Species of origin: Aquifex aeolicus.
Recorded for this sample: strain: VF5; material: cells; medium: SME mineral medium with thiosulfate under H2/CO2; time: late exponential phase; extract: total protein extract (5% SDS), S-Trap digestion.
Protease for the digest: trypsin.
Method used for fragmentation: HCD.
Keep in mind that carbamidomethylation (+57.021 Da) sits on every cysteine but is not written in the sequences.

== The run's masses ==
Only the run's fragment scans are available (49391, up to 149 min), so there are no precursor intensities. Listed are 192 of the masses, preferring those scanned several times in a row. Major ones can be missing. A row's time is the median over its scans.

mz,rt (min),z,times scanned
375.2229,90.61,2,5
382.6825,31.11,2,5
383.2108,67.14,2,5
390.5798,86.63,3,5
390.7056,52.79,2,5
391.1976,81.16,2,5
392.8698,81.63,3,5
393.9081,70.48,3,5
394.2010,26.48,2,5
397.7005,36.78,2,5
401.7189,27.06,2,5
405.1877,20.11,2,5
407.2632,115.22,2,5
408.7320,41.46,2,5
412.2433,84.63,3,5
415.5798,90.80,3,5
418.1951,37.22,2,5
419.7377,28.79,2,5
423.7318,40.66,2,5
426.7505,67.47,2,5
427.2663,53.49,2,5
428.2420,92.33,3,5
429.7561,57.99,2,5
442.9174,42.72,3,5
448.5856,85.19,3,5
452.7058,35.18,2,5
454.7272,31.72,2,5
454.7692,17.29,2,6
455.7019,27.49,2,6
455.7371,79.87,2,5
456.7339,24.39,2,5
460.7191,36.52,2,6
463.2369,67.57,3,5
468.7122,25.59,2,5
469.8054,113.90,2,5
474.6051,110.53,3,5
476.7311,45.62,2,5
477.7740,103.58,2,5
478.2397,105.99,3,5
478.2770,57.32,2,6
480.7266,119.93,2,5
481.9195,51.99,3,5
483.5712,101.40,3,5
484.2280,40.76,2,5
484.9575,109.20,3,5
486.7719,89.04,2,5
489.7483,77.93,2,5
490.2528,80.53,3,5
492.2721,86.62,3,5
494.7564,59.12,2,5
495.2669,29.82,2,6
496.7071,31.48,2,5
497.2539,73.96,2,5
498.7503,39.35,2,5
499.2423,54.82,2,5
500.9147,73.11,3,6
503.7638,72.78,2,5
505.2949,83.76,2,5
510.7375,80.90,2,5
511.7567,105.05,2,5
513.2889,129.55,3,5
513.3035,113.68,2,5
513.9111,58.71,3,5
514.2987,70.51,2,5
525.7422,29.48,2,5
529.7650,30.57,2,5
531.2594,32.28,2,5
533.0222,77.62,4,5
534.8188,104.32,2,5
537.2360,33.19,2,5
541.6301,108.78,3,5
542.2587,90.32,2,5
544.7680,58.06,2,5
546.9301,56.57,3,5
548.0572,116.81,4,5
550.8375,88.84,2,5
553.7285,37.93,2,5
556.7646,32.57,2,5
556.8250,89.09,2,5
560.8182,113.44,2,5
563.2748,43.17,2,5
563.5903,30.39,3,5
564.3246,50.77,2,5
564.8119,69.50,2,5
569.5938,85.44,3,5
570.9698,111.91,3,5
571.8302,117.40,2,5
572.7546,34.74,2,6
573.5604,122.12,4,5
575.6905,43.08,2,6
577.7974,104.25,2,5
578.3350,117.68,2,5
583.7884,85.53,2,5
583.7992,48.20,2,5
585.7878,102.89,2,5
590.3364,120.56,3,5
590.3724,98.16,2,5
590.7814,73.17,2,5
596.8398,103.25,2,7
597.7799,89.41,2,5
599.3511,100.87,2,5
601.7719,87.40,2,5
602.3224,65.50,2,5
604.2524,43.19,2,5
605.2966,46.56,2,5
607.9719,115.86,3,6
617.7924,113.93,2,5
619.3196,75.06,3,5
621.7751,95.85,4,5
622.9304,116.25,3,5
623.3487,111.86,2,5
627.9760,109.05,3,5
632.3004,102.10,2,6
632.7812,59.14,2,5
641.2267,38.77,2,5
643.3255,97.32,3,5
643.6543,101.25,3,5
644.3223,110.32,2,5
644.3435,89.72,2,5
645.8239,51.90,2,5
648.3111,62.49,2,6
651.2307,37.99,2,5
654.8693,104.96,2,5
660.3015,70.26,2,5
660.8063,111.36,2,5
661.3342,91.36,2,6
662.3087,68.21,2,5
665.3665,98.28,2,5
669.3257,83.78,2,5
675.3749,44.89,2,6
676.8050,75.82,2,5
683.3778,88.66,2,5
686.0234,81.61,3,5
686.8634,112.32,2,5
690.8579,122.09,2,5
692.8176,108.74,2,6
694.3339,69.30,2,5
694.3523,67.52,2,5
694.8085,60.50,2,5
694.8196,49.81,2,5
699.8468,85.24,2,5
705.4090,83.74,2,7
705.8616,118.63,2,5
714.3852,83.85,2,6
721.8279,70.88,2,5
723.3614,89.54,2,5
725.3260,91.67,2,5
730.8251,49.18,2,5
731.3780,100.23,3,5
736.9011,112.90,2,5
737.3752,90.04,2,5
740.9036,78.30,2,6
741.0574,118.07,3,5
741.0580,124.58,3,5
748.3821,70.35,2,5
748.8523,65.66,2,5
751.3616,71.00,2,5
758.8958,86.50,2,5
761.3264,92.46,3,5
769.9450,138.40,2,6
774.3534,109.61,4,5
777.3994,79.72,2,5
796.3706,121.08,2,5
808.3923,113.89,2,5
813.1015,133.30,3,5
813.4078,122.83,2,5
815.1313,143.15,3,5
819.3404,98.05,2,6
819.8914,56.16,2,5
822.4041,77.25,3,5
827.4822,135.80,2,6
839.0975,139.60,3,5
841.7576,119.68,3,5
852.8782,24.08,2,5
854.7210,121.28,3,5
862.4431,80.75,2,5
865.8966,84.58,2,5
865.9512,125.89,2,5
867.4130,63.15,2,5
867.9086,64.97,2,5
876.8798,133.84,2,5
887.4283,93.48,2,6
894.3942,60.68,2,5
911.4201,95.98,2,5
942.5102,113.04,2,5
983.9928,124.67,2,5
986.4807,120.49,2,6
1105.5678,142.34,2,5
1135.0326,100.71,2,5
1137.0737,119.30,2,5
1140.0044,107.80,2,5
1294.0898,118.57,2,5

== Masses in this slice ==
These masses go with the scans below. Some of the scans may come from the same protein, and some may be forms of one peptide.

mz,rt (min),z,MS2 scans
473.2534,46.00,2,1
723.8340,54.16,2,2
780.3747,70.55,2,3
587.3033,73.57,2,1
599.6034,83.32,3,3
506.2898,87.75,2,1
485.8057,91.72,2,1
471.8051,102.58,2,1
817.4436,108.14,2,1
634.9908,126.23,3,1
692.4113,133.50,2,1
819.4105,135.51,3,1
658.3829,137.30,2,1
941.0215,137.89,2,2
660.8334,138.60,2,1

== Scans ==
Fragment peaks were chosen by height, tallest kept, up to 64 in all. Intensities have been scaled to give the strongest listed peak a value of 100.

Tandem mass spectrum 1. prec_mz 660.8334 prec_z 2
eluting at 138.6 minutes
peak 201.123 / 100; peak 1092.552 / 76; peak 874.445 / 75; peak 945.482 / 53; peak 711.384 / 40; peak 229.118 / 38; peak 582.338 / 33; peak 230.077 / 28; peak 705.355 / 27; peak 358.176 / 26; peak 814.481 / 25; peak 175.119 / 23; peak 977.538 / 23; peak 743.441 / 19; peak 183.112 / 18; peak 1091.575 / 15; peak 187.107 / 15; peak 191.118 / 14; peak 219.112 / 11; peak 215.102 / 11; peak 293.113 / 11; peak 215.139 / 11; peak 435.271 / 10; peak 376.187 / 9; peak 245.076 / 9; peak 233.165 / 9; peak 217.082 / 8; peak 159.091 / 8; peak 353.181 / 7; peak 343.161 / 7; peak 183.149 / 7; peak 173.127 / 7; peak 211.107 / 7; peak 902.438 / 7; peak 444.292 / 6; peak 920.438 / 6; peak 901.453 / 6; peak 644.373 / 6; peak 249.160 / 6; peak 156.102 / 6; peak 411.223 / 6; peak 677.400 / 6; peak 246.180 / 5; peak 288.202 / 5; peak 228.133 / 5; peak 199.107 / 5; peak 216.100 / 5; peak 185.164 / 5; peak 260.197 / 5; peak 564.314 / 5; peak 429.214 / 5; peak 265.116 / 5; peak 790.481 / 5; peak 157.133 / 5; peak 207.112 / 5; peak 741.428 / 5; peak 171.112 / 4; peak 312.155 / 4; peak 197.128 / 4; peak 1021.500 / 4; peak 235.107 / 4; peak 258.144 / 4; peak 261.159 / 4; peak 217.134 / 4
Matched peaks: 175.119 (y1); 191.118 (int FA-CO); 201.123 (a2); 207.112 (int AY-CO); 211.107 (b2-H2O); 219.112 (int FA); 229.118 (b2); 233.165 (int FL-CO); 235.107 (int AY); 261.159 (int FL); 265.116 (int YE-CO); 288.202 (y2); 293.113 (int YE); 358.176 (b3-H2O); 376.187 (b3); 429.214 (b4-H2O); 435.271 (y3); 582.338 (y4); 711.384 (y5); 874.445 (y6); 945.482 (y7); 1092.552 (y8)
Sequence: EVFAYEFFLR (confidence 99%)
From: HDOD domain-containing protein (aq_478, O66775)

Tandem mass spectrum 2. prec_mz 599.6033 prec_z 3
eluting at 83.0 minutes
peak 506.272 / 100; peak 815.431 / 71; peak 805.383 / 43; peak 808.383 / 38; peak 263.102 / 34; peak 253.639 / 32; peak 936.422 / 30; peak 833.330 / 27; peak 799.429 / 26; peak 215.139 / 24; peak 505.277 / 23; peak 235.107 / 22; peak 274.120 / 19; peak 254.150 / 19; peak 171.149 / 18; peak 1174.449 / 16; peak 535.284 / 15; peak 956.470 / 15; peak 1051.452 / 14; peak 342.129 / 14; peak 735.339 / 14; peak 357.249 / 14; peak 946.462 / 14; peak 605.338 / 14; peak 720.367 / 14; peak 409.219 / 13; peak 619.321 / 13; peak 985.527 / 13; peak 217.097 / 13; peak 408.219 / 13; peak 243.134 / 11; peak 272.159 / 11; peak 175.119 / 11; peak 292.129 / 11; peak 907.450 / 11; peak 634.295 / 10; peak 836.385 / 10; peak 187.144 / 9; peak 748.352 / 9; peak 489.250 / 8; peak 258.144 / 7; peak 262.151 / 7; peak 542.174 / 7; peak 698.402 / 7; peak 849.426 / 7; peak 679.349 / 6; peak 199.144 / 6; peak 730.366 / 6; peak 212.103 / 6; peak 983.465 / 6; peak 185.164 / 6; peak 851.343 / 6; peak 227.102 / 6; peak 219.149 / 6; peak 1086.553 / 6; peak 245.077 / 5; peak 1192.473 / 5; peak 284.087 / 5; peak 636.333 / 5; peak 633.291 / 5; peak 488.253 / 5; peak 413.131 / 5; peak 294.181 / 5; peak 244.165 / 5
Matched peaks: 175.119 (y1); 253.639 (y4++); 262.151 (y2); 284.087 (b3-H2O); 342.129 (int PED); 409.219 (y3); 413.131 (b4-H2O); 489.250 (y4-NH3); 506.272 (y4); 542.174 (b5-H2O); 605.338 (y5); 720.367 (y6); 748.352 (y12++); 833.330 (b7-H2O); 851.343 (b7); 946.462 (y8); 1174.449 (b10-H2O); 1192.473 (b10)
Sequence: EGDEEKYPEDVPFSR (confidence 99%)
From: HDOD domain-containing protein (aq_478, O66775)

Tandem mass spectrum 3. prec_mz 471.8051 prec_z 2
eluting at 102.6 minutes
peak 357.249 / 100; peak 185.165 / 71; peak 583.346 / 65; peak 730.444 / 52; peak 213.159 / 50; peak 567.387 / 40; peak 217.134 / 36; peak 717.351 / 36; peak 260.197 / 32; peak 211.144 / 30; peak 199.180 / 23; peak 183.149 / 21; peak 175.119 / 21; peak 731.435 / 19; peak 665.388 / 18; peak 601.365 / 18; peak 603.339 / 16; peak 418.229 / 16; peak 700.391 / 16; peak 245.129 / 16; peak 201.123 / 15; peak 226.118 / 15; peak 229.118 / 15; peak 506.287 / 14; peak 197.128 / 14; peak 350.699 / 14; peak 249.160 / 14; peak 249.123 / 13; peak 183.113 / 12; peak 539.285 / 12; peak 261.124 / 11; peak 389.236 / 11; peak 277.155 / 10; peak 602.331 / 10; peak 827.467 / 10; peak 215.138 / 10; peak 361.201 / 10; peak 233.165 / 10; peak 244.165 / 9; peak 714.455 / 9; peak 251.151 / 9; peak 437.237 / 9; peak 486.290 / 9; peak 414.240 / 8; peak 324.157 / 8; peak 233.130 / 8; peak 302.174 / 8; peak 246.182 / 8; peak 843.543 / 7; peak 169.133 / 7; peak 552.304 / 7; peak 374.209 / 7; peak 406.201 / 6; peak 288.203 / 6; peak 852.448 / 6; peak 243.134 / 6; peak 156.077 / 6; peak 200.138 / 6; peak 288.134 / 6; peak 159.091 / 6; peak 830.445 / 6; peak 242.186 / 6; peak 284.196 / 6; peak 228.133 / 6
Matched peaks: 185.165 (a2); 213.159 (b2); 242.186 (y2-H2O); 260.197 (y2); 284.196 (y5++); 357.249 (y3); 374.209 (int LYP); 567.387 (y5); 730.444 (y6)
Sequence: VLYPIPLK (confidence 95%)
From: Fibronectin type-III domain-containing protein (aq_1501, O67471)

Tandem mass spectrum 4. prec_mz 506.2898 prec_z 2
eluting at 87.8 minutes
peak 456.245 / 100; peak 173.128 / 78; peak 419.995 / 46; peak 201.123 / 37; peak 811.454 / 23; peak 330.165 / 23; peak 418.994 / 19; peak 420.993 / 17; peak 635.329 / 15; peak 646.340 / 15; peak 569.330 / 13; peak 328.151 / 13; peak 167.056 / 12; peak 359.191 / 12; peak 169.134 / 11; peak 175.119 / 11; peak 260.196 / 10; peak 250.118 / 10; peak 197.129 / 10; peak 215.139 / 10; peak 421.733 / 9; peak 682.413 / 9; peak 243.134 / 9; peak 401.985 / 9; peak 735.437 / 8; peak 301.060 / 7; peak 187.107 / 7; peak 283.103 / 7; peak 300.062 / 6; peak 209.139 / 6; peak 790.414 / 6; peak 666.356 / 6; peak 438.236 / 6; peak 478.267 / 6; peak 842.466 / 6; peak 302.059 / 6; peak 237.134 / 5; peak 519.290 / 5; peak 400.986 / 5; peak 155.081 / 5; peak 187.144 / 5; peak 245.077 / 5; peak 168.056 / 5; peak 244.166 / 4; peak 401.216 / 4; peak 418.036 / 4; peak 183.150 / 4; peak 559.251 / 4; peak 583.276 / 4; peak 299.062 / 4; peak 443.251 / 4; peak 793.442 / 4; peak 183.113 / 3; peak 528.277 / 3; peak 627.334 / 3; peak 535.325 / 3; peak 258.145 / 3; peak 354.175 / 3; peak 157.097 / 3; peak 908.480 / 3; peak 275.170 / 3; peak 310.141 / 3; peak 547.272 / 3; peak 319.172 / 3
Matched peaks: 173.128 (a2); 183.113 (b2-H2O); 201.123 (b2); 215.139 (int LE-CO); 243.134 (int LE); 310.141 (int PPD); 330.165 (b3); 359.191 (y3); 438.236 (y4-H2O); 443.251 (b4); 456.245 (y4); 569.330 (y5); 682.413 (y6); 793.442 (y7-H2O); 811.454 (y7)
Sequence: SLELLPPDK (confidence 99%)
From: HDOD domain-containing protein (aq_478, O66775)

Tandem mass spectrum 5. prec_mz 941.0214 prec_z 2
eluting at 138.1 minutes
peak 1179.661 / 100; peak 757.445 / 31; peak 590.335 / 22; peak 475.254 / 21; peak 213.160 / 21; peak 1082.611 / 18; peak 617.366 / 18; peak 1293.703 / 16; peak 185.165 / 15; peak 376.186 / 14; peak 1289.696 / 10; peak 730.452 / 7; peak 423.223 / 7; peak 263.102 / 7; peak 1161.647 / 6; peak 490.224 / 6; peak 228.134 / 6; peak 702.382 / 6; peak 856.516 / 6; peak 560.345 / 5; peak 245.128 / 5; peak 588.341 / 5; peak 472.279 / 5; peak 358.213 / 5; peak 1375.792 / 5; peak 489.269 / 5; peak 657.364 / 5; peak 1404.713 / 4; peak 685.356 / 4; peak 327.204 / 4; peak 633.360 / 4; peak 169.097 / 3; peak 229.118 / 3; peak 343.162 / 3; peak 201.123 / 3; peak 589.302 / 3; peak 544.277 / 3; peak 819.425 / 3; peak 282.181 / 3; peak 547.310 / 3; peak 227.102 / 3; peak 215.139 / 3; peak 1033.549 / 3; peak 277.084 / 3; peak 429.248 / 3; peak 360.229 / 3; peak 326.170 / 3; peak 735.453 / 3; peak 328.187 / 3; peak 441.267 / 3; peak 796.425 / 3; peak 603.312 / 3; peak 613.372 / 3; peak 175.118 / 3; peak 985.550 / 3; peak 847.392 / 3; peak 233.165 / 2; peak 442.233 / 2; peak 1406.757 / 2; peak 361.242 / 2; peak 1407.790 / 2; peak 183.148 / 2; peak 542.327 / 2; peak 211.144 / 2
Matched peaks: 183.148 (int PL-CO); 185.165 (a2); 201.123 (int DL-CO); 211.144 (int PL); 213.160 (b2); 215.139 (int TL); 227.102 (int PE); 228.134 (int LN); 229.118 (int DL); 263.102 (int FD); 326.170 (int PEV); 343.162 (int DLN); 360.229 (b3); 361.242 (y3); 376.186 (int IFD); 423.223 (int PPEV); 472.279 (y4-H2O); 475.254 (b4); 489.269 (int IFDL); 547.310 (y5); 560.345 (a5); 588.341 (b5); 590.335 (y11++); 633.360 (int PPEVPL); 685.356 (b6-NH3); 702.382 (b6); 757.445 (y7); 856.516 (y8); 985.550 (y9); 1082.611 (y10); 1161.647 (y11-H2O); 1179.661 (y11); 1293.703 (y12)
Sequence: VIFDLNPPEVPLGETLK (confidence 99%)
From: HDOD domain-containing protein (aq_478, O66775)

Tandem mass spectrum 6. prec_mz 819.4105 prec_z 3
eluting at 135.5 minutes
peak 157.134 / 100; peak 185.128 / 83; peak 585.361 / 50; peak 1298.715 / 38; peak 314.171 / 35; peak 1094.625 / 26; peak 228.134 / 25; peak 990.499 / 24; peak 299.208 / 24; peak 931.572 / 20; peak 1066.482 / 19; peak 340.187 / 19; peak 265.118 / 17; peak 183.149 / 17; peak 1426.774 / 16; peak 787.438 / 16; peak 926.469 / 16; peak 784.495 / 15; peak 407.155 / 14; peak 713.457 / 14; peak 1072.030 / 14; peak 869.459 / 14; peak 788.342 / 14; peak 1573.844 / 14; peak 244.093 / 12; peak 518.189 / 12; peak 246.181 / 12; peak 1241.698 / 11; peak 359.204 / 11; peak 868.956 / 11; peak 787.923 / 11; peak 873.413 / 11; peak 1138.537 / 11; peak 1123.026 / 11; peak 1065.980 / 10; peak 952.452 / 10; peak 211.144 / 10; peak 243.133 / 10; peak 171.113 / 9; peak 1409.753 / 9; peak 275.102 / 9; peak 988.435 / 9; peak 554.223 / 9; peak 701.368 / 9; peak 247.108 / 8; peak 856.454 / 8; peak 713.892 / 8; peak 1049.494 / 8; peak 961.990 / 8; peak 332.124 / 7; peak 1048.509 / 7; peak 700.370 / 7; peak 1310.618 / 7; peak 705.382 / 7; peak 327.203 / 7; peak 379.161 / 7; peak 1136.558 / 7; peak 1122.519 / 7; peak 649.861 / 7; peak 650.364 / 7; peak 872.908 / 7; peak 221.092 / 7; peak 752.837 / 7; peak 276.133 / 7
Matched peaks: 157.134 (a2); 185.128 (b2); 221.092 (int YG); 243.133 (int LE); 244.093 (int GAD); 246.181 (y2); 276.133 (int FQ); 314.171 (b3); 340.187 (int PEI); 407.155 (int YGAD); 554.223 (int DYFQ); 585.361 (y5); 649.861 (y11++); 650.364 (y11++ M+1); 705.382 (y12-NH3++); 713.457 (y6); 713.892 (y12++); 784.495 (y7); 868.956 (y14++); 869.459 (y14++ M+1); 926.469 (y15++); 961.990 (y16++); 990.499 (y17++); 1072.030 (y18++); 1094.625 (y9); 1136.558 (y19++); 1241.698 (y10); 1298.715 (y11); 1409.753 (y12-NH3); 1426.774 (y12); 1573.844 (y13)
Sequence: ALEYGADYFQGFYFAKPEIVK (confidence 99%)
From: HDOD domain-containing protein (aq_478, O66775)

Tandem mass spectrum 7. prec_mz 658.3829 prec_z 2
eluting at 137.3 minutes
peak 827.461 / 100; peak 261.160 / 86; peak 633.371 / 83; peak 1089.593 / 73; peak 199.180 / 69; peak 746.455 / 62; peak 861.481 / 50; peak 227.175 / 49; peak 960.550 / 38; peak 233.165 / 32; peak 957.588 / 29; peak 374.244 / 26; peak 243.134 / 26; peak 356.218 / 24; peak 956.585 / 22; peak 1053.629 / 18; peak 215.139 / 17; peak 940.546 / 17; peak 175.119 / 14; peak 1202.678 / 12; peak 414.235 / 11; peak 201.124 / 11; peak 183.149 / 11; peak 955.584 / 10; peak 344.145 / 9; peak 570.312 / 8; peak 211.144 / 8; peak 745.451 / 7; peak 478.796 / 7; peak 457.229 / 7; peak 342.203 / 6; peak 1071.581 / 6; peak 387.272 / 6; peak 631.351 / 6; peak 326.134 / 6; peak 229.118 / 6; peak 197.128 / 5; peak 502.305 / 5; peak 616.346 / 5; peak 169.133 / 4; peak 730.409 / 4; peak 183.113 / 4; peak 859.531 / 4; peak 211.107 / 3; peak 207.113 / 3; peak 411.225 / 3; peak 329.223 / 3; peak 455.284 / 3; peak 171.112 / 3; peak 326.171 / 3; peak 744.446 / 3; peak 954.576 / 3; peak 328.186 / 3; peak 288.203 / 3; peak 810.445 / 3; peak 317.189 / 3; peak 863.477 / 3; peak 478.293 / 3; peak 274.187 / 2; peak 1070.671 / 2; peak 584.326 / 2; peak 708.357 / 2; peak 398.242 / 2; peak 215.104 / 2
Matched peaks: 175.119 (y1); 183.149 (int IP-CO); 199.180 (a2); 201.124 (int EV-CO); 211.107 (int EV-H2O); 211.144 (int IP); 215.104 (int VD); 215.139 (int LE-CO); 227.175 (b2); 229.118 (int EV); 243.134 (int LE); 288.203 (y2); 317.189 (y5++); 326.134 (int EVD-H2O); 326.171 (int DIP); 328.186 (int VDI); 342.203 (int LEV); 344.145 (int EVD); 356.218 (b3); 455.284 (b4); 457.229 (int LEVD); 570.312 (b5); 616.346 (y5-NH3); 633.371 (y5); 746.455 (y6); 861.481 (y7); 960.550 (y8); 1071.581 (y9-H2O); 1089.593 (y9); 1202.678 (y10)
Sequence: ILEVDIPTFLR (confidence 99%)
From: HDOD domain-containing protein (aq_478, O66775)
Likely co-fragmented peptide: IFIIPVEDVIR [z=2] - 261.160 (b2); 374.244 (b3); 387.272 (y3); 730.409 (y6); 827.461 (y7); 940.546 (y8); 1053.629 (y9)

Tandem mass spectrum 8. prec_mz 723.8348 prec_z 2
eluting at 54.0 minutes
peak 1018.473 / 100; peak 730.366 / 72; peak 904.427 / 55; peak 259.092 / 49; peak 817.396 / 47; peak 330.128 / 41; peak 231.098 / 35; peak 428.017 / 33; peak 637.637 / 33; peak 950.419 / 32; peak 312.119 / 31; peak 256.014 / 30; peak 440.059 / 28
Matched peaks: 231.098 (a2); 259.092 (b2); 312.119 (b3-H2O); 330.128 (b3); 730.366 (y6); 817.396 (y7); 904.427 (y8); 1018.473 (y9)
Sequence: EEAVNSSPEELDK (confidence 99%)
From: HDOD domain-containing protein (aq_478, O66775)

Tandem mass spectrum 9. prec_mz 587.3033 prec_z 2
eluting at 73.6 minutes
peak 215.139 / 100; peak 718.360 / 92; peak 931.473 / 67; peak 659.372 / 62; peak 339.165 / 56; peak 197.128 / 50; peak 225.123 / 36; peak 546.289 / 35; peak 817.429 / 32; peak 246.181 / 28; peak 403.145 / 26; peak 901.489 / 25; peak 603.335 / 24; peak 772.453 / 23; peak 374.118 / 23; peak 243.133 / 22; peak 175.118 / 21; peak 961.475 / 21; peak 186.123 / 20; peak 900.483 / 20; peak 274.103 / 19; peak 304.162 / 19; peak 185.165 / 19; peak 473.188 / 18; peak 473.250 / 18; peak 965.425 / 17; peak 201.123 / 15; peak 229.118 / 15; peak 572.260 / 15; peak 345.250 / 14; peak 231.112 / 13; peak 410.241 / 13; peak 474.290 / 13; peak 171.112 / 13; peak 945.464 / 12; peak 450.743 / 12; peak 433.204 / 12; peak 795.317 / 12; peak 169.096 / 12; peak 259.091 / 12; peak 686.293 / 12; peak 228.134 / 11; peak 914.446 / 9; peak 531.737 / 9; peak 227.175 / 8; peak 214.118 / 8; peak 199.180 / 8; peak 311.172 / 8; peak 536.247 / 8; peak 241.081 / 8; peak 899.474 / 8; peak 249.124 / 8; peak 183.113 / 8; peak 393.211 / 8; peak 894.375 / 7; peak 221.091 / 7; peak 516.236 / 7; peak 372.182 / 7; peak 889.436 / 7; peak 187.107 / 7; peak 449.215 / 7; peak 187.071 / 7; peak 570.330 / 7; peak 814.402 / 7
Matched peaks: 215.139 (a2); 225.123 (b2-H2O); 243.133 (b2); 246.181 (y2); 339.165 (b3-H2O); 345.250 (y3); 374.118 (int DEE); 473.188 (int VDEE); 474.290 (y4); 603.335 (y5); 718.360 (y6); 817.429 (y7); 914.446 (y8-NH3); 931.473 (y8)
Sequence: ELNVDEEVVK (confidence 99%)
From: HDOD domain-containing protein (aq_478, O66775)
Likely co-fragmented peptide: SGEEIIIEER [z=2] - 175.118 (y1); 274.103 (b3); 304.162 (y2); 403.145 (b4); 433.204 (y3); 546.289 (y4); 659.372 (y5); 772.453 (y6)

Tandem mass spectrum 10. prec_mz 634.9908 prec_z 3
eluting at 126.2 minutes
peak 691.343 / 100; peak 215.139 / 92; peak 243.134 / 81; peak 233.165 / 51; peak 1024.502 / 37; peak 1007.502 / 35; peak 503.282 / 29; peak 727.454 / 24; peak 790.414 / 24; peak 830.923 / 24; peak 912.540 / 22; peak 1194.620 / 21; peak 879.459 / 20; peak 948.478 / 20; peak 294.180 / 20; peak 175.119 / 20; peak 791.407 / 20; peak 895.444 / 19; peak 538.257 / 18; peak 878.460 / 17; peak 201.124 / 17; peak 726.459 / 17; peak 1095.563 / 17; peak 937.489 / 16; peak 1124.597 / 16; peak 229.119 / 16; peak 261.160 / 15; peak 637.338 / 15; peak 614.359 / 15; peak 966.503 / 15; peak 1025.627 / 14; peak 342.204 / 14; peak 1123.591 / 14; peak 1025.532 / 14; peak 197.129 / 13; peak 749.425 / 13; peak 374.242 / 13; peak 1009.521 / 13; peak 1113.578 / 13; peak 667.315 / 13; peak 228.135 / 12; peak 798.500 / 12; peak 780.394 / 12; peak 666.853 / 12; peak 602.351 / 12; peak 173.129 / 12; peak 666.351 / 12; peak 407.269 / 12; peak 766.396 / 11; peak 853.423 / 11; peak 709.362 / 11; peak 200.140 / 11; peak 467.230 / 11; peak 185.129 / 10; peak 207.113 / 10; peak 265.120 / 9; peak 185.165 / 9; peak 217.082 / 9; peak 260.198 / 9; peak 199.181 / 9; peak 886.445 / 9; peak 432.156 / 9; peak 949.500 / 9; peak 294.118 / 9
Matched peaks: 173.129 (int SL-CO); 200.140 (int NI-CO); 201.124 (int SL); 215.139 (a2); 217.082 (int ES); 228.135 (int NI); 243.134 (b2); 260.198 (y2); 374.242 (y3); 432.156 (int GMEN); 503.282 (y4); 666.351 (y12++); 666.853 (y12++ M+1); 691.343 (y6); 709.362 (b6); 780.394 (b7); 790.414 (y7); 830.923 (y15++); 879.459 (b8); 886.445 (y16-H2O++); 895.444 (y16++); 937.489 (y8); 948.478 (b9-H2O); 966.503 (b9); 1007.502 (y9-NH3); 1024.502 (y9); 1095.563 (b10-H2O); 1113.578 (b10); 1123.591 (y10); 1124.597 (y10 M+1); 1194.620 (y11)
Sequence: IESLEHAVSFVGMENIK (confidence 99%)
From: HDOD domain-containing protein (aq_478, O66775)

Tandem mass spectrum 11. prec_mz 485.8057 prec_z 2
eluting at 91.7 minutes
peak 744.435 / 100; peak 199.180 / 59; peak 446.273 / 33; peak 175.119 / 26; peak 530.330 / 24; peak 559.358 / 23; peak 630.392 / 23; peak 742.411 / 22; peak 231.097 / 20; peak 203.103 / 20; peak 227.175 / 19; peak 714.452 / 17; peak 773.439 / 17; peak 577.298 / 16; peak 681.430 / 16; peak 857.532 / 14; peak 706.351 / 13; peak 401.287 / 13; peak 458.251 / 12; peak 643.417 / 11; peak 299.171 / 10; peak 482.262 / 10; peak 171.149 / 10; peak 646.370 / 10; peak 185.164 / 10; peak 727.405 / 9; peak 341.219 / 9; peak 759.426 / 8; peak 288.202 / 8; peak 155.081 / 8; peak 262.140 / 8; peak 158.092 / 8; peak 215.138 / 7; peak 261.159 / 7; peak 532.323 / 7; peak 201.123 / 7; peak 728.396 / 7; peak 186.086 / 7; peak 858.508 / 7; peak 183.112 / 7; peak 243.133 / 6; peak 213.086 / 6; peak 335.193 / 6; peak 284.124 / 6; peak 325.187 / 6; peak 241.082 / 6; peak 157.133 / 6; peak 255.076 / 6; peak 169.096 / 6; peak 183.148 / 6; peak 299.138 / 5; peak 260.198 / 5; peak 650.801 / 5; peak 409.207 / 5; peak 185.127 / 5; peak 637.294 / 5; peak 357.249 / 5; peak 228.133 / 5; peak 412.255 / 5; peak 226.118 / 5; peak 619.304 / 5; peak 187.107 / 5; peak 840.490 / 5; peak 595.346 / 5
Matched peaks: 157.133 (int AI-CO); 158.092 (y1-NH3); 175.119 (y1); 183.112 (int IS-H2O); 185.127 (int AI); 186.086 (int NA); 199.180 (a2); 201.123 (int IS); 227.175 (b2); 228.133 (int LN); 299.171 (int LNA); 341.219 (b3); 412.255 (b4); 446.273 (y4); 559.358 (y5); 595.346 (b6-NH3); 630.392 (y6); 727.405 (y7-NH3); 744.435 (y7); 840.490 (y8-NH3)
Sequence: LLNAISIAR (confidence 99%)
From: HDOD domain-containing protein (aq_478, O66775)

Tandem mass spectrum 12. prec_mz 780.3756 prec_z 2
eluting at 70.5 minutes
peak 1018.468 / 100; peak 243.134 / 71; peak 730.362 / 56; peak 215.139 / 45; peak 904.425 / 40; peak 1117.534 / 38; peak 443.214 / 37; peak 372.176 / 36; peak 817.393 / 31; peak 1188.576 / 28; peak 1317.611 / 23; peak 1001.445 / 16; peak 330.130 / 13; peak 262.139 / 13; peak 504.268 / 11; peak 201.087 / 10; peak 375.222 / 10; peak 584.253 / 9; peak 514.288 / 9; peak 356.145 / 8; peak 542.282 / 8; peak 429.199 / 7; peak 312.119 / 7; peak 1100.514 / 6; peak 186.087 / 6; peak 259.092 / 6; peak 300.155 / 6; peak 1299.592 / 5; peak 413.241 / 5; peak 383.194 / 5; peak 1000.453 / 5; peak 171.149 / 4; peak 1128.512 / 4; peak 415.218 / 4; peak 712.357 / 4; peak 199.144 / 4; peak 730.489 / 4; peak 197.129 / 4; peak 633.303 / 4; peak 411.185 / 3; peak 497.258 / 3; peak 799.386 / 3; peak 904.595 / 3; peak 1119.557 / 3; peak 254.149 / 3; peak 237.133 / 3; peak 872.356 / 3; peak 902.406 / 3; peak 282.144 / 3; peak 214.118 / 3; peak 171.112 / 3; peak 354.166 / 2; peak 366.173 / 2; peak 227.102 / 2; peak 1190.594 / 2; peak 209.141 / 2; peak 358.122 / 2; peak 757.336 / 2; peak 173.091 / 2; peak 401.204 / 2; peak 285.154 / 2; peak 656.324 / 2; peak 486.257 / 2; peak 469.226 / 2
Relative to scan 8, this peptide measures about 113.08 Da heavier. The peaks in common include scan 8's y6, y7, y8 and y9. Moved by the same mass: scan 8's b2 to 372.176 (b3 here), b3 to 443.214 (b4 here).
Matched peaks: 171.112 (int AV); 173.091 (int EA-CO); 201.087 (int EA); 214.118 (int VN); 215.139 (a2); 227.102 (int PE); 243.134 (b2); 259.092 (int EE); 262.139 (y2); 282.144 (int EAV-H2O); 285.154 (int AVN); 300.155 (int EAV); 312.119 (int EEA-H2O); 330.130 (int EEA); 354.166 (b3-H2O); 356.145 (int PEE); 372.176 (b3); 375.222 (y3); 415.218 (a4); 429.199 (int EEAV); 443.214 (b4); 469.226 (int PEEL); 486.257 (y4-H2O); 504.268 (y4); 514.288 (a5); 542.282 (b5); 584.253 (int PEELD); 633.303 (y5); 656.324 (b6); 712.357 (y6-H2O); 730.362 (y6); 799.386 (y7-H2O); 817.393 (y7); 904.425 (y8); 1000.453 (y9-H2O); 1001.445 (y9-NH3); 1018.468 (y9); 1100.514 (y10-NH3); 1117.534 (y10); 1188.576 (y11); 1317.611 (y12)
Sequence: LEEAVNSSPEELDK (confidence 99%)
From: HDOD domain-containing protein (aq_478, O66775)

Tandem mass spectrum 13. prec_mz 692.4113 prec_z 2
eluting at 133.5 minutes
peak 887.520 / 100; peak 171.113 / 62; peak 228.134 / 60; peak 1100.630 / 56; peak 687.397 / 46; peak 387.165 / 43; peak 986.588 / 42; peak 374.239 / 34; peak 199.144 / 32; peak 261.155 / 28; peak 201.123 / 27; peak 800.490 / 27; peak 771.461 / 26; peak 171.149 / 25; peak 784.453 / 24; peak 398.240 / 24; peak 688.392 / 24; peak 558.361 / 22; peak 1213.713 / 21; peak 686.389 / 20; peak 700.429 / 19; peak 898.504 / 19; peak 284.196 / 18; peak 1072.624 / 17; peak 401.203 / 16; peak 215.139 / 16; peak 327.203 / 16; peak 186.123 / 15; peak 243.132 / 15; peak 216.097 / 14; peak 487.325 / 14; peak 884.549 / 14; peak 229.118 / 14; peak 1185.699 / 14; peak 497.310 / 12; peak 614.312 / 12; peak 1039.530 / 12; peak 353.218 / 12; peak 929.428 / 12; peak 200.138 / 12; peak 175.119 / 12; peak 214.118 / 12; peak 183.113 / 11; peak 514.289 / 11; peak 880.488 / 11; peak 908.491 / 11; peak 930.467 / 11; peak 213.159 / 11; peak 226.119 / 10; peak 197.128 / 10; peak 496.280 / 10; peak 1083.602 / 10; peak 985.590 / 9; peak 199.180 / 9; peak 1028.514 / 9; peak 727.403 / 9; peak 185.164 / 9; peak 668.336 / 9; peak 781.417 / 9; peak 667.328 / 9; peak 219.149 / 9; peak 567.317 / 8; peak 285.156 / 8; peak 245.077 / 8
Matched peaks: 171.113 (b2); 183.113 (int SL-H2O); 185.164 (int VI-CO); 186.123 (int NV-CO); 200.138 (int IN-CO); 201.123 (int SL); 213.159 (int VI); 214.118 (int NV); 215.139 (int LE-CO); 228.134 (int IN); 243.132 (int LE); 261.155 (y2); 284.196 (b3); 327.203 (int VIN); 374.239 (y3); 398.240 (b4); 401.203 (int SLEA); 487.325 (y4); 497.310 (b5); 558.361 (y5); 567.317 (b6-NH3); 687.397 (y6); 800.490 (y7); 887.520 (y8); 986.588 (y9); 1083.602 (y10-NH3); 1100.630 (y10); 1213.713 (y11)
Sequence: AVINVSLEAILNK (confidence 99%)
From: HDOD domain-containing protein (aq_478, O66775)

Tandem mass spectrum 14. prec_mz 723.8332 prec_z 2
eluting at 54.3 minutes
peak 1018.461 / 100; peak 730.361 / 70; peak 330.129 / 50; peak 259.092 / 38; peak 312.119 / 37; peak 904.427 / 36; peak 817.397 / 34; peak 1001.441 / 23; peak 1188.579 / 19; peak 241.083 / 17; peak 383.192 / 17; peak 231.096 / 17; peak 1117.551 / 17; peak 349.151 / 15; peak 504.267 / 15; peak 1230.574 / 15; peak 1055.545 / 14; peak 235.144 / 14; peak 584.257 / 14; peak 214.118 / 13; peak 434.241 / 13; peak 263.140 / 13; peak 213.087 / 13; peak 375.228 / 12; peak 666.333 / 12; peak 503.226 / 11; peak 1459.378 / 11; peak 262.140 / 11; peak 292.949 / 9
The same precursor as scan 8 and at about the same time. The peaks in common include scan 8's b2, b3, y6, y7, y8 and y9.
Matched peaks: 214.118 (int VN); 231.096 (a2); 241.083 (b2-H2O); 259.092 (b2); 262.140 (y2); 312.119 (b3-H2O); 330.129 (b3); 375.228 (y3); 504.267 (y4); 584.257 (int PEELD); 730.361 (y6); 817.397 (y7); 904.427 (y8); 1001.441 (y9-NH3); 1018.461 (y9); 1117.551 (y10); 1188.579 (y11)
Sequence: EEAVNSSPEELDK (confidence 99%)
From: HDOD domain-containing protein (aq_478, O66775)

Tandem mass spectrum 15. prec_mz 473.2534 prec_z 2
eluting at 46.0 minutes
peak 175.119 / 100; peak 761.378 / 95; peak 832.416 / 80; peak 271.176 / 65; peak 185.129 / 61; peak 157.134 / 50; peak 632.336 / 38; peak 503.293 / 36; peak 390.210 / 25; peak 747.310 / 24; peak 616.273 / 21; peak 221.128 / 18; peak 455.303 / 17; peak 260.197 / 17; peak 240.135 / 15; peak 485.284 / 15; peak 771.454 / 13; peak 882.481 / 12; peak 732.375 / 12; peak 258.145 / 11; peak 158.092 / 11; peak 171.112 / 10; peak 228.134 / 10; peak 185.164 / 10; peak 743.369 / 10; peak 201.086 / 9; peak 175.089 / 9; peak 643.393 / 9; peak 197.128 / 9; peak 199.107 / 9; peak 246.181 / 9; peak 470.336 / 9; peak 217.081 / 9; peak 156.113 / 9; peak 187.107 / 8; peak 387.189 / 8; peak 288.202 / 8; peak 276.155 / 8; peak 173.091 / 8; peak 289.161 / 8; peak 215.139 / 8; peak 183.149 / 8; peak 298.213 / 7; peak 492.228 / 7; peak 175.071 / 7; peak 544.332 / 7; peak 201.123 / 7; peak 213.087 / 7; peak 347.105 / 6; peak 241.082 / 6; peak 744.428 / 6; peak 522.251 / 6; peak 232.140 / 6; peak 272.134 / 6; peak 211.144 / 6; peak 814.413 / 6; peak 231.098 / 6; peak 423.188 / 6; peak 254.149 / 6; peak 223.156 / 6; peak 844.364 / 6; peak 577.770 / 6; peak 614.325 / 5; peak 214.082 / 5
Matched peaks: 157.134 (a2); 158.092 (y1-NH3); 173.091 (int AE-CO); 175.119 (y1); 185.129 (b2); 197.128 (int LT-H2O); 201.086 (int AE); 215.139 (int LT); 272.134 (y2-NH3); 289.161 (y2); 390.210 (y3); 485.284 (y4-H2O); 503.293 (y4); 614.325 (y5-H2O); 632.336 (y5); 743.369 (y6-H2O); 761.378 (y6); 814.413 (y7-H2O); 832.416 (y7)
Sequence: IAEELTNR (confidence 99%)
From: HDOD domain-containing protein (aq_478, O66775)

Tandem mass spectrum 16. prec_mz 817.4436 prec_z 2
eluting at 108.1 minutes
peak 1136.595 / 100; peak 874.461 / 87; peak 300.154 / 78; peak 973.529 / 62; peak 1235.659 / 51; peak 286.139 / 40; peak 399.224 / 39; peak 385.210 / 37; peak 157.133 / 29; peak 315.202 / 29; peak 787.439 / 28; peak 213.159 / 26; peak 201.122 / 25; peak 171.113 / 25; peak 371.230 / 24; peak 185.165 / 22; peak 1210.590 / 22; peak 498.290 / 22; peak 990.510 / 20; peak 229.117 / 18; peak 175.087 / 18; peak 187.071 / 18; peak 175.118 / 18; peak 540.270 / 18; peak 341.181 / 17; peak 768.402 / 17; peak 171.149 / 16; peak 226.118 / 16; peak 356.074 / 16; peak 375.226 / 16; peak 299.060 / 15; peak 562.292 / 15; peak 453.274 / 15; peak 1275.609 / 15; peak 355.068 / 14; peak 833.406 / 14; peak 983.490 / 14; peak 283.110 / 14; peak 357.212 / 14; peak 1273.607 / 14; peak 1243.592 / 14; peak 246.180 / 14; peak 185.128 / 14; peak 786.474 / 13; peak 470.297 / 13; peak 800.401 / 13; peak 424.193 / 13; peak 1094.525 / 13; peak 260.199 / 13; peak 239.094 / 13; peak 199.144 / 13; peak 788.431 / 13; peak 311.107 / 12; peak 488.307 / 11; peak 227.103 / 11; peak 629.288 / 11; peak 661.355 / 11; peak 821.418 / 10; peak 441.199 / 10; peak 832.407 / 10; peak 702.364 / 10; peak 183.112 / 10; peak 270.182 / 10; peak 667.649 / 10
Matched peaks: 171.113 (b2); 171.149 (int VV-CO); 187.071 (int GE); 199.144 (int VV); 201.122 (int EV-CO); 229.117 (int EV); 246.180 (y2); 286.139 (int GEV); 300.154 (b3); 357.212 (y3-H2O); 371.230 (a4); 375.226 (y3); 385.210 (y7-H2O++); 399.224 (b4); 470.297 (y4-H2O); 488.307 (y4); 498.290 (b5); 661.355 (b6); 874.461 (y8); 973.529 (y9); 1136.595 (y10); 1235.659 (y11)
Sequence: IGEVVYVSGQNIEVK (confidence 99%)
From: Fibronectin type-III domain-containing protein (aq_1501, O67471)

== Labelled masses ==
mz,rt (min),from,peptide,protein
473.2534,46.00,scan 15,IAEELTNR,HDOD domain-containing protein (O66775)
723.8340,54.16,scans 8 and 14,EEAVNSSPEELDK,HDOD domain-containing protein (O66775)
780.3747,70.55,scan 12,LEEAVNSSPEELDK,HDOD domain-containing protein (O66775)
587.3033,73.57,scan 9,ELNVDEEVVK,HDOD domain-containing protein (O66775)
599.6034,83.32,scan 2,EGDEEKYPEDVPFSR,HDOD domain-containing protein (O66775)
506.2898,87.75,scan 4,SLELLPPDK,HDOD domain-containing protein (O66775)
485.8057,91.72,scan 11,LLNAISIAR,HDOD domain-containing protein (O66775)
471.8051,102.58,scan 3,VLYPIPLK,Fibronectin type-III domain-containing protein (O67471)
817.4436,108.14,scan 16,IGEVVYVSGQNIEVK,Fibronectin type-III domain-containing protein (O67471)
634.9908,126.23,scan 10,IESLEHAVSFVGMENIK,HDOD domain-containing protein (O66775)
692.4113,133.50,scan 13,AVINVSLEAILNK,HDOD domain-containing protein (O66775)
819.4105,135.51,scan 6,ALEYGADYFQGFYFAKPEIVK,HDOD domain-containing protein (O66775)
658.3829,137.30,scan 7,ILEVDIPTFLR,HDOD domain-containing protein (O66775)
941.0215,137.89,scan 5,VIFDLNPPEVPLGETLK,HDOD domain-containing protein (O66775)
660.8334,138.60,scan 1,EVFAYEFFLR,HDOD domain-containing protein (O66775)

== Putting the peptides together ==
- Scans 1, 2, 4, 5, 6, 7, 8, 9, 10, 11, 12, 13, 14 and 15: 13 peptides of HDOD domain-containing protein (aq_478, O66775). These scans cover residues 16-25, 27-41, 64-102, 176-196, 211-219, 253-269, 298-305, 326-346 and 365-378 of its 411 residues.
- Scans 3 and 16: 2 peptides of Fibronectin type-III domain-containing protein (aq_1501, O67471). These scans cover residues 32-46 and 118-125 of its 256 residues.